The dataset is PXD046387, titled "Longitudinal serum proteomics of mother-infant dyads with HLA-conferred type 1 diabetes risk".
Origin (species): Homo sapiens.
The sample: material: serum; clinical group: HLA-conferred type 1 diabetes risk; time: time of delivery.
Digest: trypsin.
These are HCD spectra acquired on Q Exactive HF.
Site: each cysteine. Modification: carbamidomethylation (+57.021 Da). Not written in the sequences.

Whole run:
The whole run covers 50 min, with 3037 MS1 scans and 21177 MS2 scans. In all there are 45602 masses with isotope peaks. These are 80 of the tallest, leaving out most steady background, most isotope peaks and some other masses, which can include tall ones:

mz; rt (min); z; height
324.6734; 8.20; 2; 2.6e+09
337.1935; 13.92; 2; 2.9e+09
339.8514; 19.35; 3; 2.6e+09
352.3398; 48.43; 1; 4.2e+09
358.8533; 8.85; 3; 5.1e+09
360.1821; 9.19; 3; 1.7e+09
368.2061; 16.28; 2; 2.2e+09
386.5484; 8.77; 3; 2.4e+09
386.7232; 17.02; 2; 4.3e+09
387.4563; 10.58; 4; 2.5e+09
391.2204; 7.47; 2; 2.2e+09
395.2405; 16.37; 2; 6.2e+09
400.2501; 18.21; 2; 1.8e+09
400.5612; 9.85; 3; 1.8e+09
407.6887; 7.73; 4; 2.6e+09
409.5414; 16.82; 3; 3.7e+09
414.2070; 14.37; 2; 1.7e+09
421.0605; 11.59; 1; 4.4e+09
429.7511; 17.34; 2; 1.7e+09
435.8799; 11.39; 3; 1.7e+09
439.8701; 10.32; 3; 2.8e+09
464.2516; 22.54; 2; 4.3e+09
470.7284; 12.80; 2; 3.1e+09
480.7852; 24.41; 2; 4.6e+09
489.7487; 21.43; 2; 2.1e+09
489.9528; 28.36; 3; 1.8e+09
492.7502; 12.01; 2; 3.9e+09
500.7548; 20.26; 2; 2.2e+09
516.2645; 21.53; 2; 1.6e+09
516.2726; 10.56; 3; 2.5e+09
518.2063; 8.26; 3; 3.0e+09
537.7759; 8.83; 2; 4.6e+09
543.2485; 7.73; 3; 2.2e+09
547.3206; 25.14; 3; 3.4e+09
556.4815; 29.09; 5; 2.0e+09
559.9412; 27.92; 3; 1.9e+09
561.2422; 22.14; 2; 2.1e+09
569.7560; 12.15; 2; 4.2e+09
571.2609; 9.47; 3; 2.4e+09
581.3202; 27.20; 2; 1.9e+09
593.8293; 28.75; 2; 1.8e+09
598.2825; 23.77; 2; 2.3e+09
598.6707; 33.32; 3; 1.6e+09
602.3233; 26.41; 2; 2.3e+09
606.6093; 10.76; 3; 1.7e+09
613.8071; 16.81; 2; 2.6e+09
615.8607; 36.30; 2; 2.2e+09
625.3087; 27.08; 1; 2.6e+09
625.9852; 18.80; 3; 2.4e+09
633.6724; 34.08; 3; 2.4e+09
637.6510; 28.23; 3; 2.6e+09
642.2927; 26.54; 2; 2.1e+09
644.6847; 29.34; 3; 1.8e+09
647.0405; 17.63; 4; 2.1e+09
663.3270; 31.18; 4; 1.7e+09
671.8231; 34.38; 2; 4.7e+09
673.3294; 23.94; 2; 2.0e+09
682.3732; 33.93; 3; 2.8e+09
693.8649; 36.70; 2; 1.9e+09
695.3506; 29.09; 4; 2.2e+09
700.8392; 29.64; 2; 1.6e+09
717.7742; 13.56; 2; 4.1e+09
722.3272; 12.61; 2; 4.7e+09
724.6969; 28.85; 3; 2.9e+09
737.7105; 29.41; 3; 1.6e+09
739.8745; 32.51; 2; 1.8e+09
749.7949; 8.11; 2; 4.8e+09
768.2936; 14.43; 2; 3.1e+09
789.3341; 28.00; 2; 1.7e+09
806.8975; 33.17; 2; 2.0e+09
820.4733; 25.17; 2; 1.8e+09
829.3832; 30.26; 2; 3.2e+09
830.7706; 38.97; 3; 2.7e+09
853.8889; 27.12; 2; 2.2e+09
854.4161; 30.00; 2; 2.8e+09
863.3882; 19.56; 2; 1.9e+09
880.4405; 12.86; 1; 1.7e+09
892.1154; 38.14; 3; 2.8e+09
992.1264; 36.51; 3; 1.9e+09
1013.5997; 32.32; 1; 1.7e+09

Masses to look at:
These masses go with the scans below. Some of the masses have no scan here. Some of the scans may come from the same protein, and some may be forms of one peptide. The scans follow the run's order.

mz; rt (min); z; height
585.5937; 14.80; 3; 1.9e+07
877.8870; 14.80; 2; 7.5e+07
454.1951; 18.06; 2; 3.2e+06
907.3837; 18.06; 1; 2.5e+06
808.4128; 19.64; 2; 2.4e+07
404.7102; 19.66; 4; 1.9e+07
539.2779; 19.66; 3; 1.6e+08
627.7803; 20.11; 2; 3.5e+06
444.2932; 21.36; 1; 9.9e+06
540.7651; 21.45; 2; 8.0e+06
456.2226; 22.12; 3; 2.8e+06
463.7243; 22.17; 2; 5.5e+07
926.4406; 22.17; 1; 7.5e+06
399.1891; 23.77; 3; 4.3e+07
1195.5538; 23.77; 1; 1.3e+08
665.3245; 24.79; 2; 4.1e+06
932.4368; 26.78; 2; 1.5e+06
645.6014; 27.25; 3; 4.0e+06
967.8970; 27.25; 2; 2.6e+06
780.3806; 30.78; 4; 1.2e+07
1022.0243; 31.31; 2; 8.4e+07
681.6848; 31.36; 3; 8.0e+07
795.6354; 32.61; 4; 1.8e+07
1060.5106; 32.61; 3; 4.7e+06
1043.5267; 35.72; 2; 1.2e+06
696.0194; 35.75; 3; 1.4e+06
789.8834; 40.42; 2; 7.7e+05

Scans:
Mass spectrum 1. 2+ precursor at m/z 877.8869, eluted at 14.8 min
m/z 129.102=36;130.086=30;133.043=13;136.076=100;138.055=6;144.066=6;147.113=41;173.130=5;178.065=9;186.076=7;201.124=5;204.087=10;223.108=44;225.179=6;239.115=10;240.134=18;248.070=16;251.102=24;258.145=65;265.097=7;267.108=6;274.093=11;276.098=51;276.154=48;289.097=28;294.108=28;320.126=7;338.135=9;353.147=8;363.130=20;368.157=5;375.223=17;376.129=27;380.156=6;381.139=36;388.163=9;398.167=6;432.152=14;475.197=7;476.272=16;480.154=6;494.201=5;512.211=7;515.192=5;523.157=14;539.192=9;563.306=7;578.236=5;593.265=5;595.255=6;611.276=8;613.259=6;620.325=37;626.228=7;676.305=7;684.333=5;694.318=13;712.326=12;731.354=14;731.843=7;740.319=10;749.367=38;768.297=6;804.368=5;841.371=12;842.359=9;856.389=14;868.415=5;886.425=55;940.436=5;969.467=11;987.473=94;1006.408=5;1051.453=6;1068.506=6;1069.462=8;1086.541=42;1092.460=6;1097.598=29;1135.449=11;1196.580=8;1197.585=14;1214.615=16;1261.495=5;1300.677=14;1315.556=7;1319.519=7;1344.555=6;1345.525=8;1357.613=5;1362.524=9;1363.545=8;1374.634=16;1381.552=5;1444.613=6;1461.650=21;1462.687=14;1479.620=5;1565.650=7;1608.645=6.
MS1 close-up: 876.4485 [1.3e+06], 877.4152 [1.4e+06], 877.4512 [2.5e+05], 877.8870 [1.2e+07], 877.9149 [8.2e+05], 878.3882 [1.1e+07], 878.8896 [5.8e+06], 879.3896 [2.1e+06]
Plausible peptides:
  (+43.01)-SYSCQVTHEGSTVEK | strong
Source protein: Immunoglobulin lambda-1 light chain (P0DOX8) (or a close relative)
Ions assigned: 129.102 = y1-H2O, 130.086 = y1-NH3, 133.043 = immonium C(cam), 136.076 = immonium Y, 147.113 = y1, 173.130 = internal-VT-CO, 201.124 = internal-VT, 223.108 = internal-YS-CO, 239.115 = internal-TH, 248.070 = internal-SC, 251.102 = internal-YS, 258.145 = y2-H2O, 267.108 = internal-HE, 276.098 = b2-H2O, 276.154 = y2, 289.097 = internal-CQ, 294.108 = b2, 353.147 = a3, 363.130 = b3-H2O, 368.157 = internal-THE, 375.223 = y3, 376.129 = internal-SCQ, 381.139 = b3, 388.163 = internal-CQV, 475.197 = internal-SCQV, 476.272 = y4, 523.157 = b4-H2O, 539.192 = internal-YSCQ, 563.306 = y5, 620.325 = y6, 731.354 = y7-H2O, 740.319 = b13^2, 749.367 = y7, 768.297 = b6, 868.415 = y8-H2O, 886.425 = y8, 969.467 = y9-H2O, 987.473 = y9, 1006.408 = b8, 1086.541 = y10, 1135.449 = b9, 1196.580 = y11-H2O, 1197.585 = y11-NH3, 1214.615 = y11, 1261.495 = b11-H2O, 1357.613 = y12-NH3, 1362.524 = b12-H2O, 1374.634 = y12, 1461.650 = y13, 1479.620 = b13, 1608.645 = b14

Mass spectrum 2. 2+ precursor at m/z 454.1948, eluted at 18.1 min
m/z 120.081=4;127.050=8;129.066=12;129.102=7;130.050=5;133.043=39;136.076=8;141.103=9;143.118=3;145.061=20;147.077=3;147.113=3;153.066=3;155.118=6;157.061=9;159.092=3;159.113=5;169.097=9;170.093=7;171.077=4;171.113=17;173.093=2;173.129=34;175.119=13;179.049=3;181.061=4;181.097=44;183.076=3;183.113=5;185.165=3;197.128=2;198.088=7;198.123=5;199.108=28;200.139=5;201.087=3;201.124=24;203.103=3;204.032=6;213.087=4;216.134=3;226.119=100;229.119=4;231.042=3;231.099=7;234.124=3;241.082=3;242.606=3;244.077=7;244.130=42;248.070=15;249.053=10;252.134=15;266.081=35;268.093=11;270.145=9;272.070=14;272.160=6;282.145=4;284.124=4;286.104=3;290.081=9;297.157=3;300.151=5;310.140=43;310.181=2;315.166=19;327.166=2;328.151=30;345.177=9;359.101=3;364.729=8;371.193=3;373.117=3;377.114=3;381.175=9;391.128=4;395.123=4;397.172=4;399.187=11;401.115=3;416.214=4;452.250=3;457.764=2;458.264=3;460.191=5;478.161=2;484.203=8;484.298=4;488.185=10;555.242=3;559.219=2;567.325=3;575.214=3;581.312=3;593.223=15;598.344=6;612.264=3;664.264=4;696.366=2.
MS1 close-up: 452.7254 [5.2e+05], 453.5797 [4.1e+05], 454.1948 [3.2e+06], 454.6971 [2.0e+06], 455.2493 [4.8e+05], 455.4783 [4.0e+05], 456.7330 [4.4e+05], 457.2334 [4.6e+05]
Plausible peptides:
  (+43.01)-TVAPTECS | strong
Source protein: Immunoglobulin lambda-1 light chain (P0DOX8) (or a close relative)
Ions assigned: 133.043 = immonium C(cam), 145.061 = b1, 216.134 = a2, 226.119 = b2-H2O, 244.130 = b2, 248.070 = y2-H2O, 252.134 = internal-APT-H2O, 266.081 = y2, 270.145 = internal-APT, 297.157 = b3-H2O, 310.140 = internal-PTE-H2O, 315.166 = b3, 328.151 = internal-PTE, 373.117 = internal-TEC-H2O, 377.114 = y3-H2O, 391.128 = internal-TEC, 395.123 = y3, 399.187 = internal-APTE, 478.161 = y4-H2O, 488.185 = internal-PTEC, 575.214 = y5-H2O, 593.223 = y5, 664.264 = y6

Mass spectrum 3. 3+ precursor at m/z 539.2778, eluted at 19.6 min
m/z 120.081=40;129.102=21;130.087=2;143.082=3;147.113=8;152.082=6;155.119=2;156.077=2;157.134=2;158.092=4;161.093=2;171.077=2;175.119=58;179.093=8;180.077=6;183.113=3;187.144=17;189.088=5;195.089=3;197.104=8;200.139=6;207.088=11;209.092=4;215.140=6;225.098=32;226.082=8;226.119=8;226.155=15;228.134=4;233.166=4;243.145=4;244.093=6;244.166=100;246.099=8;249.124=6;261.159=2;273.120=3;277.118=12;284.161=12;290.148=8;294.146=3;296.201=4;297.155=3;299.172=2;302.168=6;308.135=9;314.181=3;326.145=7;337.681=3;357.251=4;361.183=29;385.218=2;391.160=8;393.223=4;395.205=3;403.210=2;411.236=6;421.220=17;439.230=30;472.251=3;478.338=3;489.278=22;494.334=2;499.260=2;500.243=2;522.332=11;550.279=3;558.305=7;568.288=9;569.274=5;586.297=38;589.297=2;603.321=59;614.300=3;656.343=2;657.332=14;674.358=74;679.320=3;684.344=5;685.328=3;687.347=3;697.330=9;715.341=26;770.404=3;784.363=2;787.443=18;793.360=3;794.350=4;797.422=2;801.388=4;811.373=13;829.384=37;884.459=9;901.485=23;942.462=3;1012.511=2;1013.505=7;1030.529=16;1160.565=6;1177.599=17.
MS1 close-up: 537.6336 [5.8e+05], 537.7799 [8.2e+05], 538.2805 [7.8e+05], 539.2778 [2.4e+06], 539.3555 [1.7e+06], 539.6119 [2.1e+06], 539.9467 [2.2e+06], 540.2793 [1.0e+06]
Plausible peptides:
  HSTIFENLANKADR | very strong
Source protein: Serotransferrin (TF, P02787)
Ions assigned: 120.081 = immonium F, 158.092 = y1-NH3, 161.093 = internal-ST-CO, 171.077 = internal-ST-H2O, 175.119 = y1, 187.144 = internal-TI-CO, 189.088 = internal-ST, 197.104 = a2, 200.139 = internal-KA, 207.088 = b2-H2O, 215.140 = internal-TI, 225.098 = b2, 226.082 = internal-EN-H2O, 228.134 = internal-NL, 233.166 = internal-IF-CO, 243.145 = internal-NK, 244.093 = internal-EN, 249.124 = internal-FE-CO, 261.159 = internal-IF, 273.120 = y2-NH3, 277.118 = internal-FE, 290.148 = y2, 299.172 = internal-NLA, 302.168 = y5^2, 308.135 = b3-H2O, 314.181 = internal-ANK, 326.145 = b3, 337.681 = y6^2, 361.183 = y3, 385.218 = y7-H2O^2, 391.160 = internal-FEN, 411.236 = a4, 421.220 = b4-H2O, 439.230 = b4, 472.251 = y4-NH3, 489.278 = y4, 558.305 = a5, 568.288 = b5-H2O, 586.297 = b5, 589.297 = y10^2, 603.321 = y5, 656.343 = y6-H2O, 657.332 = y6-NH3, 674.358 = y6, 687.347 = a6, 697.330 = b6-H2O, 715.341 = b6, 787.443 = y7, 801.388 = a7, 811.373 = b7-H2O, 829.384 = b7, 884.459 = y8-NH3, 901.485 = y8, 942.462 = b8, 1012.511 = y9-H2O, 1013.505 = b9, 1030.529 = y9, 1160.565 = y10-NH3, 1177.599 = y10

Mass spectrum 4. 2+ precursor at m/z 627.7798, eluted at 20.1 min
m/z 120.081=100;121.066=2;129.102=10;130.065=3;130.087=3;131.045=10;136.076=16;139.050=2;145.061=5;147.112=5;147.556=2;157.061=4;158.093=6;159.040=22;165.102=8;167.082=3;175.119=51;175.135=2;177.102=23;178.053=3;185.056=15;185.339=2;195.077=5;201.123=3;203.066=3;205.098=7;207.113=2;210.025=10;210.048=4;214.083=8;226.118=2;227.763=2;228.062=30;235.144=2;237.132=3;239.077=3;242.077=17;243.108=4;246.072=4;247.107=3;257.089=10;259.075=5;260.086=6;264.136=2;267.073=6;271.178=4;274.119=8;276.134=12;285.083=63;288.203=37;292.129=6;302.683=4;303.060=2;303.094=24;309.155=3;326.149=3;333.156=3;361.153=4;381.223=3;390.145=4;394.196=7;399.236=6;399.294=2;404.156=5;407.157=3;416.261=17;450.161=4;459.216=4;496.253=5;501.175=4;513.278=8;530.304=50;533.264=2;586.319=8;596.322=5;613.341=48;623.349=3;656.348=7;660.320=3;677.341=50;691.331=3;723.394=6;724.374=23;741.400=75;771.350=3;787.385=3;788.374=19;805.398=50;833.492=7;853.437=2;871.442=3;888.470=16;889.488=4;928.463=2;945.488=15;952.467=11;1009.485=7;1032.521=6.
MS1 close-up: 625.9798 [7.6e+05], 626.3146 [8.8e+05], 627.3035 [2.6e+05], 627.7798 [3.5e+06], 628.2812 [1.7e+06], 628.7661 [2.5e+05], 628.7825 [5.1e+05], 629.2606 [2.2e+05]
Plausible peptides:
  (+43.01)-DSGFQM(+15.99)NQLR | strong
Source protein: Serotransferrin (TF, P02787)
Ions assigned: 120.081 = immonium F, 131.045 = a1, 145.061 = internal-SG, 158.093 = y1-NH3, 159.040 = b1, 175.119 = y1, 177.102 = internal-GF-CO, 205.098 = internal-GF, 228.062 = b2-H2O, 243.108 = internal-NQ, 246.072 = b2, 271.178 = y2-NH3, 274.119 = internal-SGF-H2O, 276.134 = internal-FQ, 285.083 = b3-H2O, 288.203 = y2, 292.129 = internal-SGF, 303.094 = b3, 333.156 = internal-GFQ, 390.145 = internal-QM(+15.99)N, 399.236 = y3-NH3, 416.261 = y3, 450.161 = b4, 513.278 = y4-NH3, 530.304 = y4, 613.341 = y5-CH4SO, 677.341 = y5, 741.400 = y6-CH4SO, 788.374 = y6-NH3, 805.398 = y6, 888.470 = y7-CH4SO, 945.488 = y8-CH4SO, 952.467 = y7, 1009.485 = y8, 1032.521 = y9-CH4SO

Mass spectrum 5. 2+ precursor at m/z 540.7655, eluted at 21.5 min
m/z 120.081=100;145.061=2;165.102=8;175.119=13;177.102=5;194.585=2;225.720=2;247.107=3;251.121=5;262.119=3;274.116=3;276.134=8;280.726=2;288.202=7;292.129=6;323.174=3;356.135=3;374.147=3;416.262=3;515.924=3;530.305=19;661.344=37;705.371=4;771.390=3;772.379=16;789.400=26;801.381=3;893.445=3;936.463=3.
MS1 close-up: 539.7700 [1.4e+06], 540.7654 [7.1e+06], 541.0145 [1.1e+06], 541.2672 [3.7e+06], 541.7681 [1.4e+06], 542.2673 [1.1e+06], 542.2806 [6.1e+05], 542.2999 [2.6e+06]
Compared with scan 4, this peptide measures about 174.03 Da lighter. Recurring here: that scan's y1, y2, y3 and y4.
Plausible peptides:
  SGFQMNQLR | very strong
Source protein: Serotransferrin (TF, P02787)
Ions assigned: 120.081 = immonium F, 145.061 = b2, 175.119 = y1, 274.116 = b3-H2O, 276.134 = internal-FQ, 288.202 = y2, 292.129 = b3, 374.147 = internal-QMN, 416.262 = y3, 530.305 = y4, 661.344 = y5, 772.379 = y6-NH3, 789.400 = y6, 936.463 = y7

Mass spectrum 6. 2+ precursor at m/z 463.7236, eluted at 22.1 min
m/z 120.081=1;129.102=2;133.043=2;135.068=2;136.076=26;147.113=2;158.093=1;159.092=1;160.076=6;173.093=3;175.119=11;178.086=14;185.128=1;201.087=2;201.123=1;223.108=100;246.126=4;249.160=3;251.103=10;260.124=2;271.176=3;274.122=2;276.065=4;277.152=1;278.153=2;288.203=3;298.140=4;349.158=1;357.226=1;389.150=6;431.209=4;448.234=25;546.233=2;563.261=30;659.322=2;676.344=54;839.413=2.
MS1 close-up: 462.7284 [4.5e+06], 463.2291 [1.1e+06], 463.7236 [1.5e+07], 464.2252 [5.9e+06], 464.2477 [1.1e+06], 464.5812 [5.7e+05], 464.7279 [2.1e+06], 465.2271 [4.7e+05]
Plausible peptides:
  SYLDCIR | very strong
Source protein: Serotransferrin (TF, P02787)
Ions assigned: 133.043 = immonium C(cam), 136.076 = immonium Y, 158.093 = y1-NH3, 175.119 = y1, 223.108 = a2, 246.126 = internal-CI-CO, 251.103 = b2, 271.176 = y2-NH3, 274.122 = internal-CI, 276.065 = internal-DC, 288.203 = y2, 389.150 = internal-LDC, 431.209 = y3-NH3, 448.234 = y3, 546.233 = y4-NH3, 563.261 = y4, 659.322 = y5-NH3, 676.344 = y5, 839.413 = y6

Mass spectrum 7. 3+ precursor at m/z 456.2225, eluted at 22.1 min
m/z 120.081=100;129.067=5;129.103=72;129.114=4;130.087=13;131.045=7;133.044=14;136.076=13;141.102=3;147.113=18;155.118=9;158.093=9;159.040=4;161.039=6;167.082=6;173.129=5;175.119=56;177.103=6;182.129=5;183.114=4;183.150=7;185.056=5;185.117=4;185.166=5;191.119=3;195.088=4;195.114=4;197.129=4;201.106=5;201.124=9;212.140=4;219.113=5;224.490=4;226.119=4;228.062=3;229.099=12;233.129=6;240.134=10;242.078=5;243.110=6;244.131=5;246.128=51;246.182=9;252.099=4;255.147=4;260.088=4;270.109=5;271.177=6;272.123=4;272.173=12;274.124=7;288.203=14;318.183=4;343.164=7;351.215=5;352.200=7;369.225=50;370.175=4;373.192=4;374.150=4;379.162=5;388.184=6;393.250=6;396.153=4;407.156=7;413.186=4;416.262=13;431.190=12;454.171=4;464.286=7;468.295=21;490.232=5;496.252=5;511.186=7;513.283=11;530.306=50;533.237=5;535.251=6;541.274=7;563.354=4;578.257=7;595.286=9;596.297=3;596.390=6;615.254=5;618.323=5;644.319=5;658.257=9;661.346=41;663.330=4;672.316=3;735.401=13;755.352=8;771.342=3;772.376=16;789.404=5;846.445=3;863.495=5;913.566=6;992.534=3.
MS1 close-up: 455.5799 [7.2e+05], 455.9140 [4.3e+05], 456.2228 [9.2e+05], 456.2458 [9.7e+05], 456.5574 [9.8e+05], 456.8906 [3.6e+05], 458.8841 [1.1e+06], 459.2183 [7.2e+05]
Plausible peptides: unknown

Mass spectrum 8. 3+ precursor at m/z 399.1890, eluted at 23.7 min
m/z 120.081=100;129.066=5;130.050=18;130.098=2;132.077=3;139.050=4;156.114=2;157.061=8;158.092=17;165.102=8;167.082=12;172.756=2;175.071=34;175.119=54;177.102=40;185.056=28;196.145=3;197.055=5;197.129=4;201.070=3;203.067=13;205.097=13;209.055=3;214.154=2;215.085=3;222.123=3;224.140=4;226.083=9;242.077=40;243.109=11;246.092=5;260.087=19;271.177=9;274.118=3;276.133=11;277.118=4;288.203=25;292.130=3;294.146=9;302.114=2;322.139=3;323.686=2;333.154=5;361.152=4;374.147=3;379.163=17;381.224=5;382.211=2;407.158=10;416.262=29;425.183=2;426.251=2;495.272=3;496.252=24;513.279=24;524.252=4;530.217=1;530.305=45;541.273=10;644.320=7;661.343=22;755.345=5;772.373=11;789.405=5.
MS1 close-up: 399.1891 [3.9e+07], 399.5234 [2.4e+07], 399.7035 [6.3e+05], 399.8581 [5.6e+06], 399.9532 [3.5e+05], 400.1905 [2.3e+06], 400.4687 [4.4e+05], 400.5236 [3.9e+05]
Compared with scan 5, this peptide measures about 115.03 Da heavier. Shared peaks include scan 5's y1, y2, y3, y4, y5 and y6. Moved by the same mass: scan 5's b2 to 260.087 (b3 here), b3 to 407.158 (b4 here).
Plausible peptides:
  DSGFQMNQLR | very strong
Source protein: Serotransferrin (TF, P02787)
Ions assigned: 120.081 = immonium F, 158.092 = y1-NH3, 175.071 = a2, 175.119 = y1, 177.102 = internal-GF-CO, 185.056 = b2-H2O, 203.067 = b2, 205.097 = internal-GF, 242.077 = b3-H2O, 243.109 = internal-NQ, 246.092 = internal-MN, 260.087 = b3, 271.177 = y2-NH3, 274.118 = internal-SGF-H2O, 276.133 = internal-FQ, 288.203 = y2, 292.130 = internal-SGF, 333.154 = internal-GFQ, 374.147 = internal-QMN, 379.163 = a4, 407.158 = b4, 416.262 = y3, 513.279 = y4-NH3, 530.305 = y4, 644.320 = y5-NH3, 661.343 = y5, 772.373 = y6-NH3, 789.405 = y6

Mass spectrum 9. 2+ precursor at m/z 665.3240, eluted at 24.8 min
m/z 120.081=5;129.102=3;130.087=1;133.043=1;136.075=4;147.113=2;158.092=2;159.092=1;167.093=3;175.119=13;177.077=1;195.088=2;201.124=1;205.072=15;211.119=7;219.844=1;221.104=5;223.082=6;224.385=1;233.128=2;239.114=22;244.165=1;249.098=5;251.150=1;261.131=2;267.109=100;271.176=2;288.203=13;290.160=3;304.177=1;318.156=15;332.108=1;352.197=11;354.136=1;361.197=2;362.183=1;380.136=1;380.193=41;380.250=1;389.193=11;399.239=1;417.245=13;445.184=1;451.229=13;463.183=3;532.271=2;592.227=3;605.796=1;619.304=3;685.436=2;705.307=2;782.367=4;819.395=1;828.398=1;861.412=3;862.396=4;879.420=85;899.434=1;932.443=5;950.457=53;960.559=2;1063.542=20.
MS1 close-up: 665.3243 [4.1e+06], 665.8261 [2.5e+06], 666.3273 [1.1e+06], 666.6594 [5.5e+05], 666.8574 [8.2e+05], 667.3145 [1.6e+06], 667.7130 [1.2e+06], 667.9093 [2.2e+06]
Plausible peptides:
  EHIAKRAMENM | strong
Source protein: Secretogranin-2 (SCG2, P13521)
Ions assigned: 239.114 = a2, 249.098 = b2-H2O, 251.150 = internal-HI, 267.109 = b2, 352.197 = a3, 362.183 = b3-H2O, 380.193 = b3, 451.229 = b4, 532.271 = y9^2, 861.412 = y7-H2O, 862.396 = y7-NH3, 879.420 = y7, 932.443 = y8-H2O, 950.457 = y8, 1063.542 = y9

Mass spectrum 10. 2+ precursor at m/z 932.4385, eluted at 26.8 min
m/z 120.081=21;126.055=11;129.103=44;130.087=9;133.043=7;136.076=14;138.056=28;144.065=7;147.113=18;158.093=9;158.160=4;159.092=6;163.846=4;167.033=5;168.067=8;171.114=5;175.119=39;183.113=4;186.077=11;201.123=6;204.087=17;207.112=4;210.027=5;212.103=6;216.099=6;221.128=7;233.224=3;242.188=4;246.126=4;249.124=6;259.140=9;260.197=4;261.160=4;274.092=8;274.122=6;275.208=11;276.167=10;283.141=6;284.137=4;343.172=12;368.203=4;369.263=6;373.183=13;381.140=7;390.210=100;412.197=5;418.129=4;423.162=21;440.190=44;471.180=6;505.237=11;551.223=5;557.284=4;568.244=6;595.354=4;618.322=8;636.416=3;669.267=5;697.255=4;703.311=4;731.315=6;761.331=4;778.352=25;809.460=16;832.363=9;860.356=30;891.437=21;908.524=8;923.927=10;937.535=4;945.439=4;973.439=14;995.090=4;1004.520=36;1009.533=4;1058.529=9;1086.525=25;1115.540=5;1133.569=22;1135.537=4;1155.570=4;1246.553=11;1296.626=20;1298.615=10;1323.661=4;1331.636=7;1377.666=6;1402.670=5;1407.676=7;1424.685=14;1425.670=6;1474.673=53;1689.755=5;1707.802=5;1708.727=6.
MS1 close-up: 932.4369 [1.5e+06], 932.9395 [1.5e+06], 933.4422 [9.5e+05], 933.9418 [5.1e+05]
Plausible peptides:
  ADRD(-18.01)QYELLCLDNTR | moderate
  AD(-18.01)RDQYELLCLDNTR | very weak
Source protein: Serotransferrin (TF, P02787)
Ions assigned (first sequence): 133.043 = immonium C(cam), 136.076 = immonium Y, 158.093 = y1-NH3, 175.119 = y1, 216.099 = internal-NT, 246.126 = internal-LC-CO, 259.140 = y2-NH3, 274.122 = internal-LC, 276.167 = y2, 343.172 = b3, 373.183 = y3-NH3, 390.210 = y3, 412.197 = a4, 423.162 = b4-NH3, 440.190 = b4, 505.237 = y4, 551.223 = b5-NH3, 568.244 = b5, 618.322 = y5, 731.315 = b6, 761.331 = y6-NH3, 778.352 = y6, 832.363 = a7, 860.356 = b7, 891.437 = y7, 923.927 = precursor-NH3^2, 945.439 = a8, 973.439 = b8, 1004.520 = y8, 1058.529 = a9, 1086.525 = b9, 1133.569 = y9, 1246.553 = b10, 1296.626 = y10, 1424.685 = y11, 1474.673 = b12, 1689.755 = b14

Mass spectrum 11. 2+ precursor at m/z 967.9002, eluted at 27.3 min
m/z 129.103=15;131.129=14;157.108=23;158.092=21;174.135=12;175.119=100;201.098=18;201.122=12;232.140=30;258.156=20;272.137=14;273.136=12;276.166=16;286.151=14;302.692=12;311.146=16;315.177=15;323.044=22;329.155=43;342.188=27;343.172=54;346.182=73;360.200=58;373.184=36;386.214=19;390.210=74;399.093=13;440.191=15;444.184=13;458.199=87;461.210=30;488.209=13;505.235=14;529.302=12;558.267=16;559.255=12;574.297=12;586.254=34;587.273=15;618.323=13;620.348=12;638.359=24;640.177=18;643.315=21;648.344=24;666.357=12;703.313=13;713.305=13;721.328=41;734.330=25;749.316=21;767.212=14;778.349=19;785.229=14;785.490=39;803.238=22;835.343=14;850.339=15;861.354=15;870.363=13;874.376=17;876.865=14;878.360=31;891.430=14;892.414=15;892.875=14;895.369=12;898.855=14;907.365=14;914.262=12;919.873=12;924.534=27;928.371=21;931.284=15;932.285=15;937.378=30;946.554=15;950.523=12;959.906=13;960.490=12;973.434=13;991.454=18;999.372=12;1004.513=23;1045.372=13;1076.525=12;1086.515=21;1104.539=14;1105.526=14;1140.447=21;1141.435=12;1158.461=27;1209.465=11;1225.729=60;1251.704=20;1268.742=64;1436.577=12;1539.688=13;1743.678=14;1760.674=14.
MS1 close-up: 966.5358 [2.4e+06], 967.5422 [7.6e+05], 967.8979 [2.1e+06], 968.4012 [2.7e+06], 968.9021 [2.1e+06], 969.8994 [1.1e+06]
Plausible peptides:
  ADRDQYELLCLDNTR plus an iron(III) ion in place of three protons (+52.911 Da), site not determined | strong
Source protein: Serotransferrin (TF, P02787)
Ions assigned: 157.108 = y1-H2O, 158.092 = y1-NH3, 175.119 = y1, 258.156 = y2-H2O, 276.166 = y2, 315.177 = a3, 343.172 = b3, 373.184 = y3-NH3, 390.210 = y3, 440.191 = b4-H2O, 458.199 = b4, 488.209 = y4-NH3, 505.235 = y4, 586.254 = b5, 618.323 = y5, 721.328 = a6, 749.316 = b6, 778.349 = y6, 891.430 = y7, 914.262 = b7-NH3, 931.284 = b7, 932.285 = b7 iso1, 1004.513 = y8, 1760.674 = b14

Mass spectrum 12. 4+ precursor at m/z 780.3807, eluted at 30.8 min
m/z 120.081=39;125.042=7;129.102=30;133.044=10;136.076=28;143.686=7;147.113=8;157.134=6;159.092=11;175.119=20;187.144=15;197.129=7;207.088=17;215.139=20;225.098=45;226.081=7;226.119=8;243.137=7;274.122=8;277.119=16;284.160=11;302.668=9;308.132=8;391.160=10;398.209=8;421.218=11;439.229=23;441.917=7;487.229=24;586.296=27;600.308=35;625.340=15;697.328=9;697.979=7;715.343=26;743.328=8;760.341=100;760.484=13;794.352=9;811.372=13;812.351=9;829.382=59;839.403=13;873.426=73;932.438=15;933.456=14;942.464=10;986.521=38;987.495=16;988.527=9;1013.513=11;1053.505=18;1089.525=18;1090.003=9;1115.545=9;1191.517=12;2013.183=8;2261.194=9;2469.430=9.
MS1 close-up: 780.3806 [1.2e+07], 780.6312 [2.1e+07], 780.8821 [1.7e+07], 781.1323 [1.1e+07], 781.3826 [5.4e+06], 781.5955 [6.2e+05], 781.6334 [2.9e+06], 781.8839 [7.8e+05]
Compared with scan 3, this peptide measures about 1502.68 Da heavier. Recurring here: that scan's b2, b4, b5, b6, b7, b8, b9 and y1. Moved by the same mass, divided by the ion's charge: scan 3's y5^2 to 1053.505 (y17^2 here).
Plausible peptides:
  HSTIFENLANKADRDQYELLCLD(-18.01)NTR | weak
  HSTIFENLANKADRDQYELLCLDNT(-18.01)R | very weak
Source protein: Serotransferrin (TF, P02787)
Ions assigned (first sequence): 120.081 = immonium F, 133.044 = immonium C(cam), 136.076 = immonium Y, 175.119 = y1, 187.144 = internal-TI-CO, 197.129 = internal-TI-H2O, 207.088 = b2-H2O, 215.139 = internal-TI, 225.098 = b2, 274.122 = internal-LC, 277.119 = internal-FE, 308.132 = b3-H2O, 391.160 = internal-FEN, 421.218 = b4-H2O, 439.229 = b4, 487.229 = y4, 586.296 = b5, 600.308 = y5, 697.328 = b6-H2O, 715.343 = b6, 760.341 = y6, 811.372 = b7-H2O, 812.351 = b7-NH3, 829.382 = b7, 839.403 = y13^2, 873.426 = y7, 932.438 = y15^2, 942.464 = b8, 986.521 = y8, 987.495 = y16-H2O^2, 1013.513 = b9, 1053.505 = y17^2, 1115.545 = y9

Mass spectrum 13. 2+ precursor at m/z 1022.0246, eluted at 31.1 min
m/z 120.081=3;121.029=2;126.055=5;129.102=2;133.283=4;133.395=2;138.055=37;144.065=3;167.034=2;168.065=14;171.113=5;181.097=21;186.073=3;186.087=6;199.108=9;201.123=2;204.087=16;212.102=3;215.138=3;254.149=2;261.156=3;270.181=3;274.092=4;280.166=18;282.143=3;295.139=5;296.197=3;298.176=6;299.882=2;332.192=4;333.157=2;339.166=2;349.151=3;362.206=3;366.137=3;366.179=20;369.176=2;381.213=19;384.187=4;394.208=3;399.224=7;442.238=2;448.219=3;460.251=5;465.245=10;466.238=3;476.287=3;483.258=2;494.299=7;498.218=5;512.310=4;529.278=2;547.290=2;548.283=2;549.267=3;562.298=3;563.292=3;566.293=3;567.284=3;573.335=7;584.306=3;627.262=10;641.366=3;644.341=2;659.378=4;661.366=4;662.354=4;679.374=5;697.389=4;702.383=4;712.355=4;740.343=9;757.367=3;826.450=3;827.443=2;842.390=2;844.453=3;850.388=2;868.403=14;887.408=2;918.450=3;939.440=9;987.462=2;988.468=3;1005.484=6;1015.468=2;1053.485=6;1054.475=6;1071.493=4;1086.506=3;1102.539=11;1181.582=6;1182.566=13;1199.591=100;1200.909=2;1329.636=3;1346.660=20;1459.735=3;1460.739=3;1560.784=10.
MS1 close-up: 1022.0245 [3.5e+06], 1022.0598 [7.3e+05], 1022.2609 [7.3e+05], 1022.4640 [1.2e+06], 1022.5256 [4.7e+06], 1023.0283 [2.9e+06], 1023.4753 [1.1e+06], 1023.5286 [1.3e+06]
Plausible peptides:
  ANPTVTLFPPSSEELQANK | very strong
Source protein: Immunoglobulin lambda-1 light chain (P0DOX8) (or a close relative)
Ions assigned: 120.081 = immonium F, 129.102 = y1-H2O, 171.113 = internal-PT-CO, 181.097 = internal-PT-H2O, 186.087 = b2, 199.108 = internal-PT, 201.123 = internal-TV, 212.102 = internal-NP, 215.138 = internal-TL, 261.156 = y2, 280.166 = internal-PTV-H2O, 282.143 = internal-PPS, 298.176 = internal-PTV, 332.192 = y3, 362.206 = internal-TLF, 366.179 = b4-H2O, 369.176 = internal-PPSS, 384.187 = b4, 399.224 = internal-PTVT, 442.238 = y4-H2O, 460.251 = y4, 465.245 = b5-H2O, 483.258 = b5, 498.218 = internal-PPSSE, 512.310 = internal-PTVTL, 566.293 = b6-H2O, 567.284 = b6-NH3, 573.335 = y5, 584.306 = b6, 627.262 = internal-PPSSEE, 659.378 = internal-PTVTLF, 679.374 = b7-H2O, 697.389 = b7, 702.383 = y6, 826.450 = b8-H2O, 844.453 = b8, 918.450 = y8, 987.462 = y9-H2O, 988.468 = y9-NH3, 1005.484 = y9, 1102.539 = y10, 1181.582 = y11-H2O, 1182.566 = y11-NH3, 1199.591 = y11, 1329.636 = y12-NH3, 1346.660 = y12, 1459.735 = y13, 1460.739 = y13 iso1, 1560.784 = y14

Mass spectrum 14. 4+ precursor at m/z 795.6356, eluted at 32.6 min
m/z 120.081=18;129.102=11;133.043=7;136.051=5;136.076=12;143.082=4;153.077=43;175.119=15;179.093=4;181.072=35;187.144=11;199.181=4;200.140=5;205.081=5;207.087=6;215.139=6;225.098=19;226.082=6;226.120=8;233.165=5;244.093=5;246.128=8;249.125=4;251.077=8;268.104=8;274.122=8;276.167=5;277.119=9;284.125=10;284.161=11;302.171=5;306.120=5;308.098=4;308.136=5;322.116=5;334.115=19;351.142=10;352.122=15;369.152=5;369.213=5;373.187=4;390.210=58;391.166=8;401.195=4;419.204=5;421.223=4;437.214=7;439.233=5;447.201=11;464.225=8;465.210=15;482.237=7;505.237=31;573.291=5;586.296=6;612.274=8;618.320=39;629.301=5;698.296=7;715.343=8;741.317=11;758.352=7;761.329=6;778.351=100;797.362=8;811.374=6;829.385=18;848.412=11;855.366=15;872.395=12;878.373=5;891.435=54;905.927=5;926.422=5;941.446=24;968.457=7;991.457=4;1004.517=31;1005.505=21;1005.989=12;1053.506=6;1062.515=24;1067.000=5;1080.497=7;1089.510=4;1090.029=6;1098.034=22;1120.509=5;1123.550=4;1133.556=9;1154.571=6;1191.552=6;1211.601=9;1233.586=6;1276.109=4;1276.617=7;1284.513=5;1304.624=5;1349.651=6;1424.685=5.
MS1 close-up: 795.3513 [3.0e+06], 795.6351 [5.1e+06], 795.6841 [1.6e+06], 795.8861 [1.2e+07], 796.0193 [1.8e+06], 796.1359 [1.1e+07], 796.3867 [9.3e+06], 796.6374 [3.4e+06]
Against scan 11, the neutral mass is about 1244.73 Da heavier. Shared peaks include scan 11's y1, y2, y3, y4, y5, y6, y7 and y8.
Plausible peptides:
  (+43.01)-HSTIFENLANKADRDQYELLCLDNTR | strong
Source protein: Serotransferrin (TF, P02787)
Ions assigned: 120.081 = immonium F, 133.043 = immonium C(cam), 136.076 = immonium Y, 153.077 = a1, 175.119 = y1, 181.072 = b1, 187.144 = internal-TI-CO, 200.140 = internal-KA, 215.139 = internal-TI, 226.082 = internal-EN-H2O, 244.093 = internal-EN, 246.128 = internal-LC-CO, 249.125 = internal-FE-CO, 268.104 = b2, 274.122 = internal-LC, 276.167 = y2, 277.119 = internal-FE, 284.161 = internal-STI-H2O, 302.171 = internal-STI, 351.142 = b3-H2O, 369.152 = b3, 373.187 = y3-NH3, 390.210 = y3, 437.214 = y7-H2O^2, 464.225 = b4-H2O, 482.237 = b4, 505.237 = y4, 618.320 = y5, 629.301 = b5, 758.352 = b6, 761.329 = y6-NH3, 778.351 = y6, 848.412 = y13^2, 855.366 = b7-NH3, 872.395 = b7, 891.435 = y7, 905.927 = y14^2, 941.446 = y15^2, 968.457 = b8-NH3, 1004.517 = y8, 1053.506 = y17-H2O^2, 1062.515 = y17^2, 1089.510 = y18-NH3^2, 1098.034 = y18^2, 1133.556 = y9, 1154.571 = y19^2, 1211.601 = y20^2, 1276.109 = y21^2, 1276.617 = y21^2 iso1, 1349.651 = y22^2, 1424.685 = y11

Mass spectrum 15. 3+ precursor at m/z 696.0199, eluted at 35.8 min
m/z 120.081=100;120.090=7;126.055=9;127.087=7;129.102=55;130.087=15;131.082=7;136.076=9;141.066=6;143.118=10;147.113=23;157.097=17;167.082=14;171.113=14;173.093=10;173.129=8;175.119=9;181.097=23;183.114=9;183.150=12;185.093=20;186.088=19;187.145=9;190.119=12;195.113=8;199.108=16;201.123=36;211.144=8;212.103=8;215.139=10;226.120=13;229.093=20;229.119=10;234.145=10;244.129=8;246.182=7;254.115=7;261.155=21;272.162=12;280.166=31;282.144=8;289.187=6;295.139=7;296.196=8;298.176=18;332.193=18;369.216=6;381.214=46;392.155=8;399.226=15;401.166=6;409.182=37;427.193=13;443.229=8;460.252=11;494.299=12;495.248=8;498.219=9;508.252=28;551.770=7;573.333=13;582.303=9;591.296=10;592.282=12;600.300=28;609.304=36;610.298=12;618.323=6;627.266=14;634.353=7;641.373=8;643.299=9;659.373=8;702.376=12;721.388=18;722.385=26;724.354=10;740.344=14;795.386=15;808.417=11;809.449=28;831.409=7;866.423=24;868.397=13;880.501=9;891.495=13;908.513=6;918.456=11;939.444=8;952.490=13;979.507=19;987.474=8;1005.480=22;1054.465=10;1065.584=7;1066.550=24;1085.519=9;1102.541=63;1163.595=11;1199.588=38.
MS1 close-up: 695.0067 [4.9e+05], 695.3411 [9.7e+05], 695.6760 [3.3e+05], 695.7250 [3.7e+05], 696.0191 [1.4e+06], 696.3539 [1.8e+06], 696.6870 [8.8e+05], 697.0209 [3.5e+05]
Relative to scan 13, the neutral mass is about 43.00 Da heavier. Shared peaks include scan 13's y3, y4, y5, y6, y8, y9, y10 and y11. Shifted by that mass: that scan's b2 to 229.093, b4 to 427.193.
Plausible peptides:
  (+43.01)-ANPTVTLFPPSSEELQANK | strong
Source protein: Immunoglobulin lambda-1 light chain (P0DOX8) (or a close relative)
Ions assigned: 120.081 = immonium F, 129.102 = y1-H2O, 130.087 = y1-NH3, 131.082 = y2^2, 147.113 = y1, 229.093 = b2, 244.129 = y2-NH3, 261.155 = y2, 280.166 = internal-PTV-H2O, 282.144 = internal-PPS, 298.176 = internal-PTV, 332.193 = y3, 399.226 = internal-PTVT, 401.166 = internal-PSSE, 409.182 = b4-H2O, 427.193 = b4, 443.229 = y4-NH3, 460.252 = y4, 498.219 = internal-PPSSE, 508.252 = b5-H2O, 551.770 = y10^2, 573.333 = y5, 591.296 = y11-H2O^2, 600.300 = y11^2, 609.304 = b6-H2O, 627.266 = internal-PPSSEE, 659.373 = internal-PTVTLF, 702.376 = y6, 722.385 = b7-H2O, 831.409 = y7, 918.456 = y8, 987.474 = y9-H2O, 1005.480 = y9, 1085.519 = y10-NH3, 1102.541 = y10, 1199.588 = y11

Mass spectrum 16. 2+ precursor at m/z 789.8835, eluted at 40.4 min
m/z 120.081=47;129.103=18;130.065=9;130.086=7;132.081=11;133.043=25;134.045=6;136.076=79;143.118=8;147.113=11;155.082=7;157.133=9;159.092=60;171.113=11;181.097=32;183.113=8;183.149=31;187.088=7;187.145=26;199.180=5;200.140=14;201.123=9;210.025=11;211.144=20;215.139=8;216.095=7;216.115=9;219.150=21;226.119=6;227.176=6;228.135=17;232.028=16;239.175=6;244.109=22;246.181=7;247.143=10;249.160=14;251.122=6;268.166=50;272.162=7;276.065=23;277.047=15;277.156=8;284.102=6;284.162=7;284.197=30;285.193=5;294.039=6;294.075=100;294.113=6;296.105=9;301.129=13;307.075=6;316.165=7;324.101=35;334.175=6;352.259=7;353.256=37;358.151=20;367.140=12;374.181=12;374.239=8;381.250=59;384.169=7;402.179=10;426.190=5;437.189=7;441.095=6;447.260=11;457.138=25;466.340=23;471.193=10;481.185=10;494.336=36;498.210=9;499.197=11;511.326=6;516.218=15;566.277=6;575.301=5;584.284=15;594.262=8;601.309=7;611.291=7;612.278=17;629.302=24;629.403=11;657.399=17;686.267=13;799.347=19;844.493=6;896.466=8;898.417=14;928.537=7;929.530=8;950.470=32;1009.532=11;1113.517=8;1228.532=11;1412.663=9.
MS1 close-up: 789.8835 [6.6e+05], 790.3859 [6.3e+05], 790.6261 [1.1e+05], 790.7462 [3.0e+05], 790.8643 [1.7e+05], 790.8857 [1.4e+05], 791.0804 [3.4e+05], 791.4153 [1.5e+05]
Plausible peptides:
  SAGWNIPIGLLYCD | very strong
Source protein: Serotransferrin (TF, P02787)
Ions assigned: 133.043 = immonium C(cam), 134.045 = y1, 136.076 = immonium Y, 159.092 = immonium W, 216.095 = b3, 268.166 = internal-PIG, 276.065 = y2-H2O, 284.197 = internal-IGL, 294.075 = y2, 358.151 = internal-GWN, 374.181 = a4, 381.250 = internal-IPIG, 384.169 = b4-H2O, 402.179 = b4, 447.260 = internal-GLLY, 457.138 = y3, 494.336 = internal-PIGLL, 498.210 = b5-H2O, 499.197 = b5-NH3, 516.218 = b5, 601.309 = a6, 611.291 = b6-H2O, 612.278 = b6-NH3, 629.302 = b6, 657.399 = internal-PIGLLY, 896.466 = b9, 950.470 = y8, 1009.532 = b10

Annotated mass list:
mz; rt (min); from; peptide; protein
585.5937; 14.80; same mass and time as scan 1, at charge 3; (+43.01)-SYSCQVTHEGSTVEK; Immunoglobulin lambda-1 light chain (P0DOX8) (or a close relative)
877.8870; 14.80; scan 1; (+43.01)-SYSCQVTHEGSTVEK; Immunoglobulin lambda-1 light chain (P0DOX8) (or a close relative)
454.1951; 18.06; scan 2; (+43.01)-TVAPTECS; Immunoglobulin lambda-1 light chain (P0DOX8) (or a close relative)
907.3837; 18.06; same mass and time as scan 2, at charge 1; (+43.01)-TVAPTECS; Immunoglobulin lambda-1 light chain (P0DOX8) (or a close relative)
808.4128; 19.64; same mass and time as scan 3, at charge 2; HSTIFENLANKADR; TF
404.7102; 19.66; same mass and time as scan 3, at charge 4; HSTIFENLANKADR; TF
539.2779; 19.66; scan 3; HSTIFENLANKADR; TF
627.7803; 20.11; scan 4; (+43.01)-DSGFQM(+15.99)NQLR; TF
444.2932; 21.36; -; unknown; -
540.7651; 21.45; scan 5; SGFQMNQLR; TF
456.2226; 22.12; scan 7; unknown; -
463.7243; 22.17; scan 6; SYLDCIR; TF
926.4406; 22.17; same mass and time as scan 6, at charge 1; SYLDCIR; TF
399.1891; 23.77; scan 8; DSGFQMNQLR; TF
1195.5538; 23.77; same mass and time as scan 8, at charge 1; DSGFQMNQLR; TF
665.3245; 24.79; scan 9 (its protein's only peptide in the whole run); EHIAKRAMENM; SCG2 (rests on one peptide)
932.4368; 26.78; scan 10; ADRD(-18.01)QYELLCLDNTR (site uncertain); TF
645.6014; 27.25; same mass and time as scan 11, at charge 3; ADRDQYELLCLDNTR with an iron(III) ion in place of three protons (+52.911 Da) (unlocalised); TF
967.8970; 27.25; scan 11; ADRDQYELLCLDNTR plus an iron(III) ion in place of three protons (+52.911 Da), site not determined; TF
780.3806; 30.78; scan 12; HSTIFENLANKADRDQYELLCLD(-18.01)NTR (site uncertain); TF
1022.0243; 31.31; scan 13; ANPTVTLFPPSSEELQANK; Immunoglobulin lambda-1 light chain (P0DOX8) (or a close relative)
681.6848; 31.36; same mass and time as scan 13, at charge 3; ANPTVTLFPPSSEELQANK; Immunoglobulin lambda-1 light chain (P0DOX8) (or a close relative)
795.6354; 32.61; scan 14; (+43.01)-HSTIFENLANKADRDQYELLCLDNTR; TF
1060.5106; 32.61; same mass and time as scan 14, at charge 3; (+43.01)-HSTIFENLANKADRDQYELLCLDNTR; TF
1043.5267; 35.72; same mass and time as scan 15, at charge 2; (+43.01)-ANPTVTLFPPSSEELQANK; Immunoglobulin lambda-1 light chain (P0DOX8) (or a close relative)
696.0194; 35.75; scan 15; (+43.01)-ANPTVTLFPPSSEELQANK; Immunoglobulin lambda-1 light chain (P0DOX8) (or a close relative)
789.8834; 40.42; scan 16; SAGWNIPIGLLYCD; TF

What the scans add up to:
- Scans 1, 2, 13 and 15: 3 peptides of Immunoglobulin lambda-1 light chain (P0DOX8). These scans cover residues 115-133 and 194-216 of its 216 residues. Each could also come from a close relative.
- Scans 3, 4, 5, 6, 8, 10, 11, 12, 14 and 16: 7 peptides of Serotransferrin (TF, P02787). These scans cover residues 63-69, 123-132, 144-157 and 226-251 of its 698 residues.